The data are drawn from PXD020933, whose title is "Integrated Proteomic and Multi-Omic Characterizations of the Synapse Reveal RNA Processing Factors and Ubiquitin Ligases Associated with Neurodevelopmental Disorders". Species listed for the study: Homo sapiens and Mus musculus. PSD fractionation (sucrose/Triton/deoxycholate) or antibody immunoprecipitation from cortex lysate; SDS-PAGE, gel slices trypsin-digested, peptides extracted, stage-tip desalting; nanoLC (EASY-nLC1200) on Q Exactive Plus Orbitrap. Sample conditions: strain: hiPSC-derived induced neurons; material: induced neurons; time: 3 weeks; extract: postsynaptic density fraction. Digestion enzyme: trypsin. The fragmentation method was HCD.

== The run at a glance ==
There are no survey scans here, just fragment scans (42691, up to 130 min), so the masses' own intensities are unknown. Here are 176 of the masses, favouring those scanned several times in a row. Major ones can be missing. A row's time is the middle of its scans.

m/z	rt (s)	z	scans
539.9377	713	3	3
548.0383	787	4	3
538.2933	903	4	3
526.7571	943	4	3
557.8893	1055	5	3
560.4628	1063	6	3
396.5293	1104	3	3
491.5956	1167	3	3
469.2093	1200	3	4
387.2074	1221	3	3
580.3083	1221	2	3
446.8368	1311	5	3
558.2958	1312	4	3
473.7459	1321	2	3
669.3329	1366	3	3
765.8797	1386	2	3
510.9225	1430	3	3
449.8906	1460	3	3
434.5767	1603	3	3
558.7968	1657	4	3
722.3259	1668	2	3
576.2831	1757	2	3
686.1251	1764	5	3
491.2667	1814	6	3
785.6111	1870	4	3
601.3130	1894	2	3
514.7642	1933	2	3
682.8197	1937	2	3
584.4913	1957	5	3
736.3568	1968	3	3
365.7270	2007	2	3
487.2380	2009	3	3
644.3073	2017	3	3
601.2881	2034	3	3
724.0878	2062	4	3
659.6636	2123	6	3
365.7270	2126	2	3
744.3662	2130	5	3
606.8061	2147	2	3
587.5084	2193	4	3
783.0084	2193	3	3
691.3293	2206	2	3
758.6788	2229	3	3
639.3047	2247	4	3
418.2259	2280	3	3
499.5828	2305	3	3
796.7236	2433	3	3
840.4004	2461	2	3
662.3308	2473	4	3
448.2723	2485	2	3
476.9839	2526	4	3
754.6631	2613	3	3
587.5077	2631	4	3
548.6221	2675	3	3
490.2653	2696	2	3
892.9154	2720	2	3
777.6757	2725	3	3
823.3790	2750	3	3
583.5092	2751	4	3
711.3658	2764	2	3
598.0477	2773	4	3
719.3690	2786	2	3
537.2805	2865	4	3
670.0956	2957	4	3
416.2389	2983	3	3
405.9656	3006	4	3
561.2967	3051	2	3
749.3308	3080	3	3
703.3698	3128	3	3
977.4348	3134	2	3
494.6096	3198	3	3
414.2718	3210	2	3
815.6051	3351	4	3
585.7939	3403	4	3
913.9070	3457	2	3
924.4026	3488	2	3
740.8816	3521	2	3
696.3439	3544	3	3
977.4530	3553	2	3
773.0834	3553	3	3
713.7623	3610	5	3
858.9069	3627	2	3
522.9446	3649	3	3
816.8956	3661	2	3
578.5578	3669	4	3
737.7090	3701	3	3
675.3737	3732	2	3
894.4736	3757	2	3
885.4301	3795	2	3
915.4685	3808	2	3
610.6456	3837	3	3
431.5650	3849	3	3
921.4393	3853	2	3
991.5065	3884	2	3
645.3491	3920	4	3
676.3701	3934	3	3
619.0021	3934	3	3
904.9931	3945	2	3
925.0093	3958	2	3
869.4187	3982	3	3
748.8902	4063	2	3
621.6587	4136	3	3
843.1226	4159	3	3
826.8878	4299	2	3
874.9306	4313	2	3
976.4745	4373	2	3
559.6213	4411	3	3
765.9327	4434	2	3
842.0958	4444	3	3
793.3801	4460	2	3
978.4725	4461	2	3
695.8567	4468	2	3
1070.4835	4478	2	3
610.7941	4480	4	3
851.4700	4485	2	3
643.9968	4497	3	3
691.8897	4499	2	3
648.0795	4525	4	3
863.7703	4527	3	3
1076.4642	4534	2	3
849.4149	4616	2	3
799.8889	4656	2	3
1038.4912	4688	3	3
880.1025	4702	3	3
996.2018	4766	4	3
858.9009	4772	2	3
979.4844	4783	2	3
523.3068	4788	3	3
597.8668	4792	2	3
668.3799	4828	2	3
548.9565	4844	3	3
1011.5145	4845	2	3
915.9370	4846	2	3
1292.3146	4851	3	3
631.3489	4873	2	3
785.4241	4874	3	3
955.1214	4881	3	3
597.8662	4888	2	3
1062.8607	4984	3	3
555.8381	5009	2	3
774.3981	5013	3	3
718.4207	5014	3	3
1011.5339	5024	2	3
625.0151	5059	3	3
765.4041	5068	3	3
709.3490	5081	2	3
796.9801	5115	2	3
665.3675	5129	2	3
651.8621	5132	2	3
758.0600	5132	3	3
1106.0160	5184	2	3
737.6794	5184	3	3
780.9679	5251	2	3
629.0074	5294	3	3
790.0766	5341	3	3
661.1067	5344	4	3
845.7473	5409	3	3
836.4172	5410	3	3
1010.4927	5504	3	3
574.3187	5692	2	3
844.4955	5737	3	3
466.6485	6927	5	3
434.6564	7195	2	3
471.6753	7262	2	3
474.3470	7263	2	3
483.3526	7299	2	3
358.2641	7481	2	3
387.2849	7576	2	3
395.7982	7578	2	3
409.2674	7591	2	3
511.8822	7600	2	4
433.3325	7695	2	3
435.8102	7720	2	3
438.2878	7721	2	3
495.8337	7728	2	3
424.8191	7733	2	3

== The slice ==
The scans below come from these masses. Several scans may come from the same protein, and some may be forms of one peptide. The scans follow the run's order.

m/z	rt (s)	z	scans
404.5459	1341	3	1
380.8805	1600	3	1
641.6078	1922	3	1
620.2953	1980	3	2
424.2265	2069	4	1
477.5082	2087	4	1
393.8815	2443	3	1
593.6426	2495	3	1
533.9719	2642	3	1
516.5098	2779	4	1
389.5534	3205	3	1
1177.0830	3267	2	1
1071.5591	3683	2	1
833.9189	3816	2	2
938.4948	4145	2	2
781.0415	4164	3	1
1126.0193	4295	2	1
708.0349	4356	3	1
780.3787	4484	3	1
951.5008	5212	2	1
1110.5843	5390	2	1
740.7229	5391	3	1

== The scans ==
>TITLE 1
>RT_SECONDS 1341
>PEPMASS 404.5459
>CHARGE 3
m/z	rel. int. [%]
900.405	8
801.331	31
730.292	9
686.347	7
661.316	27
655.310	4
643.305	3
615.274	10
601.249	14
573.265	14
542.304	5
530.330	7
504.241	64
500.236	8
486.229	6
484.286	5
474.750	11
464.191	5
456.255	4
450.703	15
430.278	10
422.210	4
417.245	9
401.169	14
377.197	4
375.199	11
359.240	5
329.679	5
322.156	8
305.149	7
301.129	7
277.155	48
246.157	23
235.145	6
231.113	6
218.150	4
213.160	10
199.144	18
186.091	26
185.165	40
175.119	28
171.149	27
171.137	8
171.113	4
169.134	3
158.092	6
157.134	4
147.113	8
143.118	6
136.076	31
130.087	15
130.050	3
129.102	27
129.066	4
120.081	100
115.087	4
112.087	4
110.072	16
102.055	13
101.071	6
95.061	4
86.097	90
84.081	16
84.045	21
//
First choice: LVVVAEHC(cam)ER
Estimated confidence: 99%
Source protein: TBC domain-containing protein kinase-like protein (TBCK, Q8TEA7)
Ions assigned: imm(E-H2O) (84.045), imm(L/I) (86.097), imm(E) (102.055), imm(H) (110.072), imm(R-NH3) (112.087), y_1-NH3 (158.092), y_1 (175.119), a_2 (185.165), b_2 (213.160), y_4 2+ (301.129), y_6 2+ (401.169), y_7 2+ (450.703), y_3 (464.191), y_8 2+ (500.236), y_4 (601.249), y_5 (730.292), y_6 (801.331), y_7 (900.405)

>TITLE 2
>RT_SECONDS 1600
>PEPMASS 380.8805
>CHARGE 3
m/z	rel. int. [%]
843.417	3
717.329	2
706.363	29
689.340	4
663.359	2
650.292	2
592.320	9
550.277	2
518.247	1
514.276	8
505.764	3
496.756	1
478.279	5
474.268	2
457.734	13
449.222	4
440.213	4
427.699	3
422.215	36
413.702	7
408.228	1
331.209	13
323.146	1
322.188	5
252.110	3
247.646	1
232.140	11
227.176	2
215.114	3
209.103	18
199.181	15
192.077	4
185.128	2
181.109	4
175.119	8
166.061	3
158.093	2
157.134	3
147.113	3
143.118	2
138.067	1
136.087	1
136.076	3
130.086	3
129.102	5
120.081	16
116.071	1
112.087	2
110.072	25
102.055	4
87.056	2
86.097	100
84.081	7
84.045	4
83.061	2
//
First choice: ILAHNNFVGR
Estimated confidence: 99%
Source protein: Insulin-like growth factor 2 mRNA-binding protein 1 (IGF2BP1, Q9NZI8) (or a close relative)
Ions assigned: imm(L/I) (86.097), imm(N) (87.056), imm(H) (110.072), imm(R-NH3) (112.087), imm(F) (120.081), int. LA-CO (157.134), y_1-NH3 (158.093), y_1 (175.119), int. AH-CO (181.109), int. LA (185.128), a_2 (199.181), int. AH (209.103), y_2-NH3 (215.114), b_2 (227.176), y_2 (232.140), int. HN (252.110), int. LAH (322.188), int. AHN (323.146), y_3 (331.209), y_7-NH3 2+ (413.702), y_7 2+ (422.215), y_8-NH3 2+ (449.222), y_8 2+ (457.734), y_4 (478.279), y_9-NH3 2+ (505.764), y_9 2+ (514.276), y_5 (592.320), b_6 (663.359), y_6-NH3 (689.340), y_6 (706.363), y_7 (843.417)

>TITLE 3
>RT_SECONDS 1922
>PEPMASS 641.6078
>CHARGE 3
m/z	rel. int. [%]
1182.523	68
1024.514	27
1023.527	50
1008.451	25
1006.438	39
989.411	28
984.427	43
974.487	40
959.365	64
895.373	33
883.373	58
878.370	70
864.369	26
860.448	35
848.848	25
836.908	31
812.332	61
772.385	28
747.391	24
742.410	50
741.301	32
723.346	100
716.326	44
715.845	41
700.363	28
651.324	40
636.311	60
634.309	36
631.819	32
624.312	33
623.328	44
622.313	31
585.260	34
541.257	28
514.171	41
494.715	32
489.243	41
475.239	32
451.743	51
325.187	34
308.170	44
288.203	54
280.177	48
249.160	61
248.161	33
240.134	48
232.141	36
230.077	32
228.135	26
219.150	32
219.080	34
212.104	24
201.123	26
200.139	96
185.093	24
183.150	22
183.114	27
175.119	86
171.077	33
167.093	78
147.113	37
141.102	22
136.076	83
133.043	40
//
First choice: NLC(cam)THDPTTC(cam)SFQEGR
Estimated confidence: 99%
Source protein: Plexin-A2 (PLXNA2, O75051)
Ions assigned: imm(C(cam)) (133.043), y_1 (175.119), a_2 (200.139), b_2 (228.135), y_2 (232.141), y_4 (489.243), int. C(cam)THD (514.171), y_5 (636.311), y_6 (723.346), b_6 (741.301), y_7 (883.373), y_8 (984.427), y_10 (1182.523)

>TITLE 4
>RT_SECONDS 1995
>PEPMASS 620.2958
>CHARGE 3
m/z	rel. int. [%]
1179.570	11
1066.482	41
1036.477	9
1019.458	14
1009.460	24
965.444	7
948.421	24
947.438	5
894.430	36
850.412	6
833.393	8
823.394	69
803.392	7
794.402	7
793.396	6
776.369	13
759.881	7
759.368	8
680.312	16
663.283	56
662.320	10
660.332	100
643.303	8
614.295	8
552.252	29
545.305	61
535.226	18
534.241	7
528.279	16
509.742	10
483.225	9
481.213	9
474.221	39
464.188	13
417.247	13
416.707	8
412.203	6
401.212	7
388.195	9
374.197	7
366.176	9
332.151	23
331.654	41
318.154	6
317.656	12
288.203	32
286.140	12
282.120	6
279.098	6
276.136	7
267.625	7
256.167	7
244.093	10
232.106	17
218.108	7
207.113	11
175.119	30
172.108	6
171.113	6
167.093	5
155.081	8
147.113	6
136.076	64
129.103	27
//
First choice: no reliable match

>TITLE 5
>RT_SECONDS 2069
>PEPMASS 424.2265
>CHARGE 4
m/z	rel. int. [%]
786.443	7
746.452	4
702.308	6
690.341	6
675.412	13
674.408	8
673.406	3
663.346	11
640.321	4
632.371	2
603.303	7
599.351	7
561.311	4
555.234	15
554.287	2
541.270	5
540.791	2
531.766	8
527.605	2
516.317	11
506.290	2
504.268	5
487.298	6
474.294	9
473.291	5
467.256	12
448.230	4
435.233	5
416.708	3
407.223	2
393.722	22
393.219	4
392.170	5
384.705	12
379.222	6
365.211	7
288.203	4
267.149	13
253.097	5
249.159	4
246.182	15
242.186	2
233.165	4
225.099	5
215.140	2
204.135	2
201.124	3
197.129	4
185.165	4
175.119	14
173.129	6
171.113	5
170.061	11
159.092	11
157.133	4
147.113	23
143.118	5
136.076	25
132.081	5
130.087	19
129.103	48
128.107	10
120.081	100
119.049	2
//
First choice: LKEENFFGPKEEVK
Estimated confidence: 99%
Source protein: Insulin-like growth factor 2 mRNA-binding protein 1 (IGF2BP1, Q9NZI8)
Ions assigned: imm(F) (120.081), y_1-H2O (129.103), y_1-NH3 (130.087), y_1 (147.113), b_2 (242.186), y_2 (246.182), y_6 2+ (365.211), y_7 2+ (393.722), y_8 2+ (467.256), y_4 (504.268), y_13 3+ (527.605), b_9 2+ (531.766), y_9 2+ (540.791), y_7 (786.443)

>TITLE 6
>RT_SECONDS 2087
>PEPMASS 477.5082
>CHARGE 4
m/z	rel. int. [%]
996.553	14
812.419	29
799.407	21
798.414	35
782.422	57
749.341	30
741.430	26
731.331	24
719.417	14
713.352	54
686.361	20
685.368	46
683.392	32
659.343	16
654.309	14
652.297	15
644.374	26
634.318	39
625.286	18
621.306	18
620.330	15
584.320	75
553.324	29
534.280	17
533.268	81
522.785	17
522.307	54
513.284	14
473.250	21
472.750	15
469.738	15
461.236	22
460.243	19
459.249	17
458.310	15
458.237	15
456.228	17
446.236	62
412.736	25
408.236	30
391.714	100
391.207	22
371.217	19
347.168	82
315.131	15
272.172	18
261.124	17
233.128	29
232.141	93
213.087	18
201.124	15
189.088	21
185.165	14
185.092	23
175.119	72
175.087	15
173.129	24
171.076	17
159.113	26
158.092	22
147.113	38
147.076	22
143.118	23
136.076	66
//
First choice: KAAHIFNEALVC(cam)HQIR
Estimated confidence: 90%
Source protein: Unconventional myosin-Ib (MYO1B, O43795)
Ions assigned: y_1-NH3 (158.092), y_1 (175.119), int. NEA (315.131), b_4-NH3 (391.207), b_7 2+ (391.714), b_4 (408.236), parent-NH3 4+ (473.250), y_4 (553.324), y_5 (713.352), b_7 (782.422), y_6 (812.419), y_8 (996.553)

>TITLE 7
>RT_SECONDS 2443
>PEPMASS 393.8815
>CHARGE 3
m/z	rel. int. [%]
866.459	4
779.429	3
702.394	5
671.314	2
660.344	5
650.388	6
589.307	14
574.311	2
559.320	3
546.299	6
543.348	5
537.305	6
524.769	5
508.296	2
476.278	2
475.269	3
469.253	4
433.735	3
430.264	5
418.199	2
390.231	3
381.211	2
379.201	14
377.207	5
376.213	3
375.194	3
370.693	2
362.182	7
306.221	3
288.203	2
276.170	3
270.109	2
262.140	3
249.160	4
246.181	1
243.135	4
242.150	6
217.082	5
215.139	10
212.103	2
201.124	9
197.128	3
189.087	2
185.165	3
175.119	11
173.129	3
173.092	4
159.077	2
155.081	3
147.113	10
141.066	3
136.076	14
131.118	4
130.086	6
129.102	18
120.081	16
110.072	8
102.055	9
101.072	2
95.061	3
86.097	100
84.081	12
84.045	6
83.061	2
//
First choice: LEASELFKDK
Estimated confidence: 99%
Source protein: Unconventional myosin-Ib (MYO1B, O43795)
Ions assigned: imm(E-H2O) (84.045), imm(K-NH3) (84.081), imm(L/I) (86.097), imm(E) (102.055), imm(F) (120.081), y_1-H2O (129.102), y_1-NH3 (130.086), int. AS-H2O (141.066), y_1 (147.113), int. AS (159.077), int. SE-CO (189.087), a_2 (215.139), int. SE (217.082), b_2 (243.135), y_2 (262.140), int. FK (276.170), y_6-H2O 2+ (381.211), y_3 (390.231), y_7 2+ (433.735), y_8 2+ (469.253), y_9-H2O 2+ (524.769), y_4 (537.305), y_5 (650.388), y_6 (779.429), y_7 (866.459)

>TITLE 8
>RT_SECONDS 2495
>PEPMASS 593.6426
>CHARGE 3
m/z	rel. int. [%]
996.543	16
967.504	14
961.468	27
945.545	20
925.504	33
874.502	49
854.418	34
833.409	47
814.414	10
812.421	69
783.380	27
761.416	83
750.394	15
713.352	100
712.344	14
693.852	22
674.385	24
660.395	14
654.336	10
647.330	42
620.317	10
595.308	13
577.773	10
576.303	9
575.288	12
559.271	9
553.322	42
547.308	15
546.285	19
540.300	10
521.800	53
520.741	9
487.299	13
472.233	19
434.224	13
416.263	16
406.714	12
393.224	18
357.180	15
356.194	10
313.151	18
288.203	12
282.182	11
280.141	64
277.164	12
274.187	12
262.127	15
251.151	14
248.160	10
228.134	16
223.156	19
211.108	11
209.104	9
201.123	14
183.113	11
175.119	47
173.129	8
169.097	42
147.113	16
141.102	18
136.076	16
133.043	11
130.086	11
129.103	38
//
Against scan 6, this peptide measures about 128.10 Da lighter. Recurring here: that scan's y_1, y_4, y_5, y_6 and y_8. Moved by the same mass: that scan's b_4 to 280.141 (b_3 here), b_7 to 654.336 (b_6 here).
First choice: AAHIFNEALVC(cam)HQIR
Estimated confidence: 99%
Source protein: Unconventional myosin-Ib (MYO1B, O43795)
Ions assigned: imm(C(cam)) (133.043), y_1 (175.119), int. AH (209.104), int. HI-CO (223.156), int. HI (251.151), b_3-H2O (262.127), y_4 2+ (277.164), b_3 (280.141), y_2 (288.203), y_5 2+ (357.180), b_4 (393.224), y_6 2+ (406.714), y_3 (416.263), y_13 3+ (546.285), y_4 (553.322), y_10 2+ (620.317), b_6 (654.336), y_11 2+ (693.852), y_5 (713.352), y_12 2+ (750.394), b_7 (783.380), y_6 (812.421), b_8 (854.418), y_7 (925.504), b_9 (967.504), y_8 (996.543)

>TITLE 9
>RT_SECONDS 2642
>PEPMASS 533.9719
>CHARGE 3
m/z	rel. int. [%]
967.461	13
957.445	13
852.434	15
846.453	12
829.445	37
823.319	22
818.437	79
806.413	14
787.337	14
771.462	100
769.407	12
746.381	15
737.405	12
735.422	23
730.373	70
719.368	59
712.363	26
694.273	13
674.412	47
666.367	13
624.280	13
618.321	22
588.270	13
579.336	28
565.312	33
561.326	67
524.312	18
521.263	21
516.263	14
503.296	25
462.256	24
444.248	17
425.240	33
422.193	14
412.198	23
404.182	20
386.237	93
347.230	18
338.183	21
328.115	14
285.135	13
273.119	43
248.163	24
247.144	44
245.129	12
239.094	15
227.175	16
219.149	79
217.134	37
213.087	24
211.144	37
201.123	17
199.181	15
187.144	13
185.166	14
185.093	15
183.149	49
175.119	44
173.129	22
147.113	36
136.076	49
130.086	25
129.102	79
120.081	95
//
First choice: SGQIKSEVPLVDVTK
Estimated confidence: 99%
Source protein: Unconventional myosin-Ib (MYO1B, O43795)
Ions assigned: y_1-H2O (129.102), y_1-NH3 (130.086), y_1 (147.113), y_2 (248.163), b_3 (273.119), y_3 (347.230), y_7 2+ (386.237), int. PLVD (425.240), y_4-H2O (444.248), y_4 (462.256), int. PLVDV (524.312), y_5 (561.326), y_6 (674.412), b_7-H2O (712.363), b_7 (730.373), y_7 (771.462), b_8 (829.445)
Apparently also in the isolation window: FVVTDGGITR, charge 2, m/z 532.79; its peaks: y_1 (175.119), b_2 (247.144), y_5 (503.296), y_6 (618.321), y_7 (719.368), y_8 (818.437)

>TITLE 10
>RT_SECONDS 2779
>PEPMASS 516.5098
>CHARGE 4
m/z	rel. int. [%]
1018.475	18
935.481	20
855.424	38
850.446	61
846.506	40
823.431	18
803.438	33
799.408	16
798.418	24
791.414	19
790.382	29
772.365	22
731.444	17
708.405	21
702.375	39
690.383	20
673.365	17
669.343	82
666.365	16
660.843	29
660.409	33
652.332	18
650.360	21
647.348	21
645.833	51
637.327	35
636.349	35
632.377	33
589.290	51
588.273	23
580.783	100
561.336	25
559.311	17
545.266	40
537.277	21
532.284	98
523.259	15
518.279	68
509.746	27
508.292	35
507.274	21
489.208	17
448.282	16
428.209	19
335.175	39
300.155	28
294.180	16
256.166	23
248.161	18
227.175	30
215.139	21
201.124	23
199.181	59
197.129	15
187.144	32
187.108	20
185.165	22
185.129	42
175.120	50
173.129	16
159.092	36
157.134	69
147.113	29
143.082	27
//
First choice: C(cam)KEAVTTIAAYWHGTQAR
Estimated confidence: 99%
Source protein: Unconventional myosin-Ib (MYO1B, O43795)
Ions assigned: imm(W) (159.092), y_1 (175.120), int. IAA (256.166), int. EAV (300.155), y_6 2+ (335.175), b_4 (489.208), y_8 2+ (509.746), y_5 (532.284), y_9 2+ (545.266), y_10 2+ (580.783), y_11 2+ (637.327), y_6 (669.343), b_7-H2O (772.365), b_7 (790.382), y_15 2+ (823.431), y_7 (855.424)

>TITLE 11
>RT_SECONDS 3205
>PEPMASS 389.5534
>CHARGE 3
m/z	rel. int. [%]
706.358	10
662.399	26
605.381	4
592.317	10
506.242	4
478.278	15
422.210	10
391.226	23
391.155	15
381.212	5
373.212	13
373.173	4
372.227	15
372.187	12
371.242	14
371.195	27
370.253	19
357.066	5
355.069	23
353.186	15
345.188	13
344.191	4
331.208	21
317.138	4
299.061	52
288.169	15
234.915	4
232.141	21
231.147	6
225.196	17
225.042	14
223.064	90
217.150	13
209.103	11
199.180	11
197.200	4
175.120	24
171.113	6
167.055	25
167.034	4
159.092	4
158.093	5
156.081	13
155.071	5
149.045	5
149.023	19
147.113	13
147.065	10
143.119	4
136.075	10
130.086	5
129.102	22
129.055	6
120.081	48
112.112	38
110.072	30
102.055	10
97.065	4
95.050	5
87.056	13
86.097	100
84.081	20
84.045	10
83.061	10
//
Relative to scan 2, this peptide measures about 26.02 Da heavier. Recurring here: scan 2's y_1, y_2, y_3, y_4, y_5, y_6 and y_7 2+.
First choice: (+26)-ILAHNNFVGR
Estimated confidence: 85%
Source protein: Insulin-like growth factor 2 mRNA-binding protein 1 (IGF2BP1, Q9NZI8) (or a close relative)
Ions assigned: imm(L/I) (86.097), imm(N) (87.056), imm(H) (110.072), a_1 (112.112), imm(F) (120.081), y_1-NH3 (158.093), y_1 (175.120), a_2 (225.196), b_4 2+ (231.147), y_2 (232.141), b_5 2+ (288.169), y_3 (331.208), b_6 2+ (345.188), y_7 2+ (422.210), y_4 (478.278), y_5 (592.317), y_6 (706.358)

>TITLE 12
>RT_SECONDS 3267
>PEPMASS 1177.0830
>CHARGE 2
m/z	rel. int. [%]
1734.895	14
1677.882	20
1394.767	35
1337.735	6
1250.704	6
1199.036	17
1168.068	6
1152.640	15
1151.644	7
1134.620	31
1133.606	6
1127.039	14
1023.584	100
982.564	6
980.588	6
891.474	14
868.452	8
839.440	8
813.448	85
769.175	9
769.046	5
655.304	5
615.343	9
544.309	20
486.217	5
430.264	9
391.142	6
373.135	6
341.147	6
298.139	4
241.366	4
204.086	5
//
First choice: STDSLDGPGEGSVQPLPTAGGPSVK
Estimated confidence: 99%
Source protein: Rho GTPase-activating protein 33 (ARHGAP33, O14559)
Ions assigned: int. GPGE (341.147), b_4-H2O (373.135), b_4 (391.142), y_4 (430.264), b_5-H2O (486.217), y_6 (544.309), y_7 (615.343), y_9 (813.448), y_18 2+ (839.440), y_11 (1023.584), y_12-NH3 (1134.620), y_12 (1151.644), parent-H2O 2+ (1168.068), y_13 (1250.704), y_14 (1337.735), y_15 (1394.767), y_18 (1677.882), y_19 (1734.895)

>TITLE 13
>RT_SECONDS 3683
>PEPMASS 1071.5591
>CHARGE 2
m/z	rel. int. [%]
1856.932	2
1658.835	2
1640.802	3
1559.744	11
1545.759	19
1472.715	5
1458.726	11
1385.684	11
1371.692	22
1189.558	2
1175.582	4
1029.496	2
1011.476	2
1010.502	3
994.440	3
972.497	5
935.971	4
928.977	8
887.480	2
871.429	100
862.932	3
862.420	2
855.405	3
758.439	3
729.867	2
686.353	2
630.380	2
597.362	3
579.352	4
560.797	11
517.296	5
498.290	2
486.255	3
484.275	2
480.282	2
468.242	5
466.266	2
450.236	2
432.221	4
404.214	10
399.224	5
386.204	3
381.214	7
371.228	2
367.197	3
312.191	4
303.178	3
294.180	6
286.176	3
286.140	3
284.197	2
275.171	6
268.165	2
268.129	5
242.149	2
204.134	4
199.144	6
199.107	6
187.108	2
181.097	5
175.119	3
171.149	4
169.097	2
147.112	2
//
First choice: VVSPTISSPVC(cam)QEQLIEAGK
Estimated confidence: 99%
Source protein: Talin-2 (TLN2, Q9Y4G6)
Ions assigned: y_1 (147.112), a_2 (171.149), int. PT-H2O (181.097), y_2-NH3 (187.108), int. PT (199.107), b_2 (199.144), y_2 (204.134), int. QL (242.149), int. SPT-H2O (268.129), b_3-H2O (268.165), y_3 (275.171), int. SPT (286.140), b_3 (286.176), int. PTI-H2O (294.180), int. PTI (312.191), y_4-H2O (386.204), int. SPTI (399.224), y_4 (404.214), b_5-H2O (466.266), b_5 (484.275), int. PTISS (486.255), y_5 (517.296), b_6-H2O (579.352), b_6 (597.362), y_6 (630.380), y_12 2+ (686.353), y_13 2+ (729.867), y_7 (758.439), y_8 (887.480), y_17 2+ (928.977), y_18 2+ (972.497), y_10 (1175.582), y_12 (1371.692), y_13 (1458.726), y_14 (1545.759), y_15 (1658.835), y_17 (1856.932)

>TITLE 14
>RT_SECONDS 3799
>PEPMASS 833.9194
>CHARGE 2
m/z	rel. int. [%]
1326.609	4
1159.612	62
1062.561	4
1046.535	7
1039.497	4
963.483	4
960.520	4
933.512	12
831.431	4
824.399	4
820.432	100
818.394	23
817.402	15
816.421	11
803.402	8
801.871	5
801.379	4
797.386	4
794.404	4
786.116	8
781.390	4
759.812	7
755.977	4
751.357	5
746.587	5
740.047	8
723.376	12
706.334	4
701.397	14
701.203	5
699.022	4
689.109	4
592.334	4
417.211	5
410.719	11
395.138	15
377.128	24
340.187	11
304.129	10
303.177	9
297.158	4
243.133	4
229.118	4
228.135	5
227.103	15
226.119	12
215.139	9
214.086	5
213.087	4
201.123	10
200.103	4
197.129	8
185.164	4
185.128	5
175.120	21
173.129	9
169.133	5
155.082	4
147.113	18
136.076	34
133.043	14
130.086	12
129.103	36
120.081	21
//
First choice: FSC(cam)LPELPPPPEGAR
Estimated confidence: 99%
Source protein: Rho GTPase-activating protein 33 (ARHGAP33, O14559)
Ions assigned: imm(F) (120.081), imm(C(cam)) (133.043), y_1 (175.120), int. EL-CO (215.139), int. PE (227.103), int. EL (243.133), y_3 (303.177), int. LPE (340.187), b_3-H2O (377.128), b_3 (395.138), y_8 2+ (410.719), y_7 (723.376), y_8-NH3 (803.402), y_8 (820.432), y_9 (933.512), y_10 (1062.561), y_11 (1159.612)

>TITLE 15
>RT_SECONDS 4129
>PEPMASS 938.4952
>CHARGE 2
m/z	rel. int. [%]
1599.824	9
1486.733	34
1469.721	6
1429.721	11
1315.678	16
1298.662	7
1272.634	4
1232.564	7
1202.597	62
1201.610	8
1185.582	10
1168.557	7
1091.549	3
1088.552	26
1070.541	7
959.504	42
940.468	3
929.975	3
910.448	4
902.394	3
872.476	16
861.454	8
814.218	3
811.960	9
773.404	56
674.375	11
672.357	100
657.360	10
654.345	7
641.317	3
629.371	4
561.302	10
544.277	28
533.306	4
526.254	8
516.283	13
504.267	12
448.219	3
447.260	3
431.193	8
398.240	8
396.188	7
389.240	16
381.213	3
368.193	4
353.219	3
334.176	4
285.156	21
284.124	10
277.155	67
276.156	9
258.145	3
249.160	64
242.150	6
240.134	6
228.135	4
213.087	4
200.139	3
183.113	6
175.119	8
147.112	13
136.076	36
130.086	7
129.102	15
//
First choice: LYIGNLNESVTPADLEK
Estimated confidence: 90%
Source protein: Insulin-like growth factor 2 mRNA-binding protein 1 (IGF2BP1, Q9NZI8)
Ions assigned: y_1-H2O (129.102), y_1-NH3 (130.086), imm(Y) (136.076), y_1 (147.112), int. NL-CO (200.139), int. NL (228.135), a_2 (249.160), y_2-H2O (258.145), y_2 (276.156), b_2 (277.155), int. PAD (284.124), int. IGN (285.156), int. YIG (334.176), y_3 (389.240), int. IGNL (398.240), b_4 (447.260), int. YIGN (448.219), y_4 (504.267), int. PADLE (526.254), a_5 (533.306), b_5-NH3 (544.277), b_5 (561.302), y_6-H2O (654.345), b_6-NH3 (657.360), y_6 (672.357), y_7 (773.404), y_8 (872.476), parent-NH3 2+ (929.975), y_9 (959.504), y_10-H2O (1070.541), y_10 (1088.552), y_11 (1202.597), y_12-NH3 (1298.662), y_12 (1315.678), y_13 (1429.721), b_14-H2O (1469.721), y_14 (1486.733), y_15 (1599.824)

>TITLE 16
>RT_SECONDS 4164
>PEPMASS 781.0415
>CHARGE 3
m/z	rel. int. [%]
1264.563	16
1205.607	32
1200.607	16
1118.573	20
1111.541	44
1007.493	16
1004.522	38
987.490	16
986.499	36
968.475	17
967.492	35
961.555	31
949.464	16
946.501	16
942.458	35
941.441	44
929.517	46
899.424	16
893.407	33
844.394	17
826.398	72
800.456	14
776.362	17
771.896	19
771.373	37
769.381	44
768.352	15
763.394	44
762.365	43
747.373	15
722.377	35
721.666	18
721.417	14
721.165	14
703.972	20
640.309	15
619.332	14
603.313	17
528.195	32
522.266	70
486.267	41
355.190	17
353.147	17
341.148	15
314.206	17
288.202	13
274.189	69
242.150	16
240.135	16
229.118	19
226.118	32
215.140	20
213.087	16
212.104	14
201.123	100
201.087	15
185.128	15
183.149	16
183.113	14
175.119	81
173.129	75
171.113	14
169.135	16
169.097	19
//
First choice: SLYPDAEDPQLGLDGPGEPDVR as its M+1 isotope
Estimated confidence: 90%
Source protein: PH and SEC7 domain-containing protein 2 (PSD2, Q9BQI7)
Ions assigned: a_2 (173.129), y_1 (175.119), b_2-H2O (183.113), b_2 (201.123), int. GPG (212.104), y_2 (274.189), int. DPQ (341.148), y_4 (486.267), int. PDAED (528.195), y_7 (769.381), y_8 (826.398), y_9 (941.441), y_11 (1111.541)

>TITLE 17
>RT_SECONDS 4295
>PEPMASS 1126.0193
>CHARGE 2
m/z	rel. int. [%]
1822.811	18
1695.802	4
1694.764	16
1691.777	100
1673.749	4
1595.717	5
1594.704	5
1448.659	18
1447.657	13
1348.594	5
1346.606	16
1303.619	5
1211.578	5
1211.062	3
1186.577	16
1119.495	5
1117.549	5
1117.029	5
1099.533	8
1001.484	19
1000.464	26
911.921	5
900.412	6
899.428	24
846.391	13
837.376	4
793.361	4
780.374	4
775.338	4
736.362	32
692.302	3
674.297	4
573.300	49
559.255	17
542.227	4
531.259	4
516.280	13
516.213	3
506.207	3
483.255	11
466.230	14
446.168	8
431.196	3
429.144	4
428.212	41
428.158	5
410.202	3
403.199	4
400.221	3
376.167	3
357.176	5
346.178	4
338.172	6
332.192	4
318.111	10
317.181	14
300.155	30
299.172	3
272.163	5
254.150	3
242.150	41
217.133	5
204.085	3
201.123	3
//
First choice: unassigned

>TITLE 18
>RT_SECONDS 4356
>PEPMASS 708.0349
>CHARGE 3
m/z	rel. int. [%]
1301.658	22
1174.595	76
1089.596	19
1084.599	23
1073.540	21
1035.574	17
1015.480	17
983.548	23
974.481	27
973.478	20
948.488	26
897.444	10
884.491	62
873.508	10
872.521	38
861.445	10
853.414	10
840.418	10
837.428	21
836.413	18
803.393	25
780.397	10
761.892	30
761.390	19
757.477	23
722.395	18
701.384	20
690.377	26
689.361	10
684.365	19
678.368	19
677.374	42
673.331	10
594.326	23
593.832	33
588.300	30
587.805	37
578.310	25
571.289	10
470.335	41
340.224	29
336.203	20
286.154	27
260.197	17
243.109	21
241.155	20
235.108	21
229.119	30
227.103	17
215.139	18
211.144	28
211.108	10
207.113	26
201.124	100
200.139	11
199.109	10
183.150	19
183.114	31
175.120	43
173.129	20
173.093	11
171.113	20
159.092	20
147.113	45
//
First choice: EVATSLAYLPEWKENIMK
Estimated confidence: 90%
Source protein: TRPM8 channel-associated factor 1 (TCAF1, Q9Y4C2)
Ions assigned: y_1 (147.113), imm(W) (159.092), a_2 (201.124), b_2-H2O (211.108), b_2 (229.119), y_9 2+ (587.805), y_12 2+ (761.390), y_12 2+ isotope (761.892), y_14 2+ (861.445), b_9 (948.488), b_11 (1174.595)
Apparently also in the isolation window: NQVVHVPLEAYDSSLPLIK, charge 3, m/z 708.06; its peaks: b_2 (243.109), y_2 (260.197), y_4 (470.335), b_6 (677.374), y_7 (757.477), y_9 (1035.574)

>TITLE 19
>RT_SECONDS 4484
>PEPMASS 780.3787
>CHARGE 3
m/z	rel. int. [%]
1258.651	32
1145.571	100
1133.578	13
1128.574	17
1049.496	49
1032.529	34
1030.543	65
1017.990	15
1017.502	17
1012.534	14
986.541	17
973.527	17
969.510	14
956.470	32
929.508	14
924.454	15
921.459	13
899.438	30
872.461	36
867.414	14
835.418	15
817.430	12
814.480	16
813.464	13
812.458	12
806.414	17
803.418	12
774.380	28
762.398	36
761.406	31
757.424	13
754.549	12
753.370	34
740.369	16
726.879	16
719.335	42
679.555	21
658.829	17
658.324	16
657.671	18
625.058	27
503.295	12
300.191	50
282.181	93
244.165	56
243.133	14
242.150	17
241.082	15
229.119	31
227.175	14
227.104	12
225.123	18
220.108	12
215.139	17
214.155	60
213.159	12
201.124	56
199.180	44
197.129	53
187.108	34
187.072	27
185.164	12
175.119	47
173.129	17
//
First choice: QIGENETDERFQDVLM(ox)SLAK
Estimated confidence: 60%
Source protein: Talin-2 (TLN2, Q9Y4G6), if the peptide is right
Ions assigned: y_2-NH3 (201.124), a_2 (214.155), b_2-NH3 (225.123), b_2 (242.150), y_12 2+ (726.879), parent-H2O 3+ (774.380), y_15 2+ (899.438), y_16 2+ (956.470), y_18 2+ (1049.496)

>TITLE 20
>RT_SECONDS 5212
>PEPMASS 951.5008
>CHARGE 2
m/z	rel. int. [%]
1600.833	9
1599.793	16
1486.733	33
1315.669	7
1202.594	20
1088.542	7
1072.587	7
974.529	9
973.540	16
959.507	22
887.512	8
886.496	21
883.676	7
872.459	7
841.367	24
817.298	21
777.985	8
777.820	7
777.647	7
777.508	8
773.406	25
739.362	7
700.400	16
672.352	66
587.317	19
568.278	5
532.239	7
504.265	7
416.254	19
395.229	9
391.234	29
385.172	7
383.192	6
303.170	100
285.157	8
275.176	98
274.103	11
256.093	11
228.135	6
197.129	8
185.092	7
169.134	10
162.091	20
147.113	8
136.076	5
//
Relative to scan 15, this peptide measures about 26.01 Da heavier. Shared peaks include that scan's y_7, y_8, y_9, y_10, y_11, y_12, y_14 and y_15. Moved by the same mass: that scan's b_2 to 303.170, b_5 to 587.317.
First choice: (+26)-LYIGNLNESVTPADLEK
Estimated confidence: 85%
Source protein: Insulin-like growth factor 2 mRNA-binding protein 1 (IGF2BP1, Q9NZI8)
Ions assigned: imm(Y) (136.076), y_1 (147.113), int. NL (228.135), a_2 (275.176), b_2-H2O (285.157), b_2 (303.170), int. TPAD (385.172), b_3 (416.254), y_4 (504.265), b_5 (587.317), y_6 (672.352), b_6 (700.400), y_7 (773.406), y_8 (872.459), y_9 (959.507), y_10 (1088.542), y_11 (1202.594), y_12 (1315.669), y_14 (1486.733), y_15 (1599.793)

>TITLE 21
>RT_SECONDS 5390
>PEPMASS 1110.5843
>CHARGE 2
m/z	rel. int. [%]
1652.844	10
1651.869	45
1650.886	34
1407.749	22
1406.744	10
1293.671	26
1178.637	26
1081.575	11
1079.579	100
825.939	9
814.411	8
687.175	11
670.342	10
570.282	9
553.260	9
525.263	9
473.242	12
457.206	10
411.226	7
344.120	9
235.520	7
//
First choice: ILDGGNPFLDVPQALSATTYK
Estimated confidence: 90%
Source protein: PH and SEC7 domain-containing protein 2 (PSD2, Q9BQI7)
Ions assigned: int. DGGN (344.120), y_3 (411.226), int. PFLD (473.242), b_6-NH3 (553.260), b_6 (570.282), y_6 (670.342), b_8 (814.411), y_15 2+ (825.939), y_10 (1079.579), y_11 (1178.637), y_12 (1293.671), y_13 (1406.744), y_15 (1650.886)

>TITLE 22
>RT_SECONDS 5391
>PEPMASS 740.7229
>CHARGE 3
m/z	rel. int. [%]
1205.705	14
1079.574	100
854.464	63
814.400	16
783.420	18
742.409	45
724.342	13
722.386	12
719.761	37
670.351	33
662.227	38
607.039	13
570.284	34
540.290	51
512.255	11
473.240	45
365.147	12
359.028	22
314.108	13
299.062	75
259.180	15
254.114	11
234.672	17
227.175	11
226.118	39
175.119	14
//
The same neutral mass as scan 21, at another charge and at about the same time. Shared peaks include scan 21's b_6, b_8, y_6 and y_10.
First choice: ILDGGNPFLDVPQALSATTYK
Estimated confidence: 90%
Source protein: PH and SEC7 domain-containing protein 2 (PSD2, Q9BQI7)
Ions assigned: int. PQ (226.118), b_2 (227.175), int. PFLD (473.240), y_10 2+ (540.290), b_6 (570.284), y_6 (670.351), y_7 (783.420), b_8 (814.400), y_8 (854.464), y_10 (1079.574)

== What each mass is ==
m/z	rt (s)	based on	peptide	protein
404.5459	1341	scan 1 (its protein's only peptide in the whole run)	LVVVAEHC(cam)ER	TBCK (rests on one peptide)
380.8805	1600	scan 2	ILAHNNFVGR	IGF2BP1 (or a close relative)
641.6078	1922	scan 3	NLC(cam)THDPTTC(cam)SFQEGR	PLXNA2
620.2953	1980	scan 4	no label	-
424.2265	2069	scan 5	LKEENFFGPKEEVK	IGF2BP1
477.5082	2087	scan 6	KAAHIFNEALVC(cam)HQIR	MYO1B
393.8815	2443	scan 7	LEASELFKDK	MYO1B
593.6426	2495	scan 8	AAHIFNEALVC(cam)HQIR	MYO1B
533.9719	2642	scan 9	SGQIKSEVPLVDVTK	MYO1B
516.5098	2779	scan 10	C(cam)KEAVTTIAAYWHGTQAR	MYO1B
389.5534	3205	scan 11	(+26)-ILAHNNFVGR	IGF2BP1 (or a close relative)
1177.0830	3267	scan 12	STDSLDGPGEGSVQPLPTAGGPSVK	ARHGAP33
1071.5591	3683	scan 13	VVSPTISSPVC(cam)QEQLIEAGK	TLN2
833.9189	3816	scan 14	FSC(cam)LPELPPPPEGAR	ARHGAP33
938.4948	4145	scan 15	LYIGNLNESVTPADLEK	IGF2BP1
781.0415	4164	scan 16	SLYPDAEDPQLGLDGPGEPDVR as its M+1 isotope	PSD2
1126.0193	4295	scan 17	no label	-
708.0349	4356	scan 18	EVATSLAYLPEWKENIMK	TCAF1
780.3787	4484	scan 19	QIGENETDERFQDVLM(ox)SLAK (uncertain)	TLN2, if the peptide is right
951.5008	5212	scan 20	(+26)-LYIGNLNESVTPADLEK	IGF2BP1
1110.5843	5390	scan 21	ILDGGNPFLDVPQALSATTYK	PSD2
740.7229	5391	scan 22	ILDGGNPFLDVPQALSATTYK	PSD2

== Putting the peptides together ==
- Scans 2, 5, 11, 15 and 20: 3 peptides of Insulin-like growth factor 2 mRNA-binding protein 1 (IGF2BP1, Q9NZI8). These scans cover residues 4-20, 281-290 and 474-487 of its 577 residues. 1 of the peptides could also come from a close relative.
- Scans 6, 7, 8, 9 and 10: 5 peptides of Unconventional myosin-Ib (MYO1B, O43795). These scans cover residues 602-617, 779-796, 942-951 and 1022-1036 of its 1136 residues.
- Scans 12 and 14: 2 peptides of Rho GTPase-activating protein 33 (ARHGAP33, O14559). These scans cover residues 5-29 and 119-133 of its 1287 residues.
- Scans 16, 21 and 22: 2 peptides of PH and SEC7 domain-containing protein 2 (PSD2, Q9BQI7). These scans cover residues 113-134 and 495-515 of its 771 residues.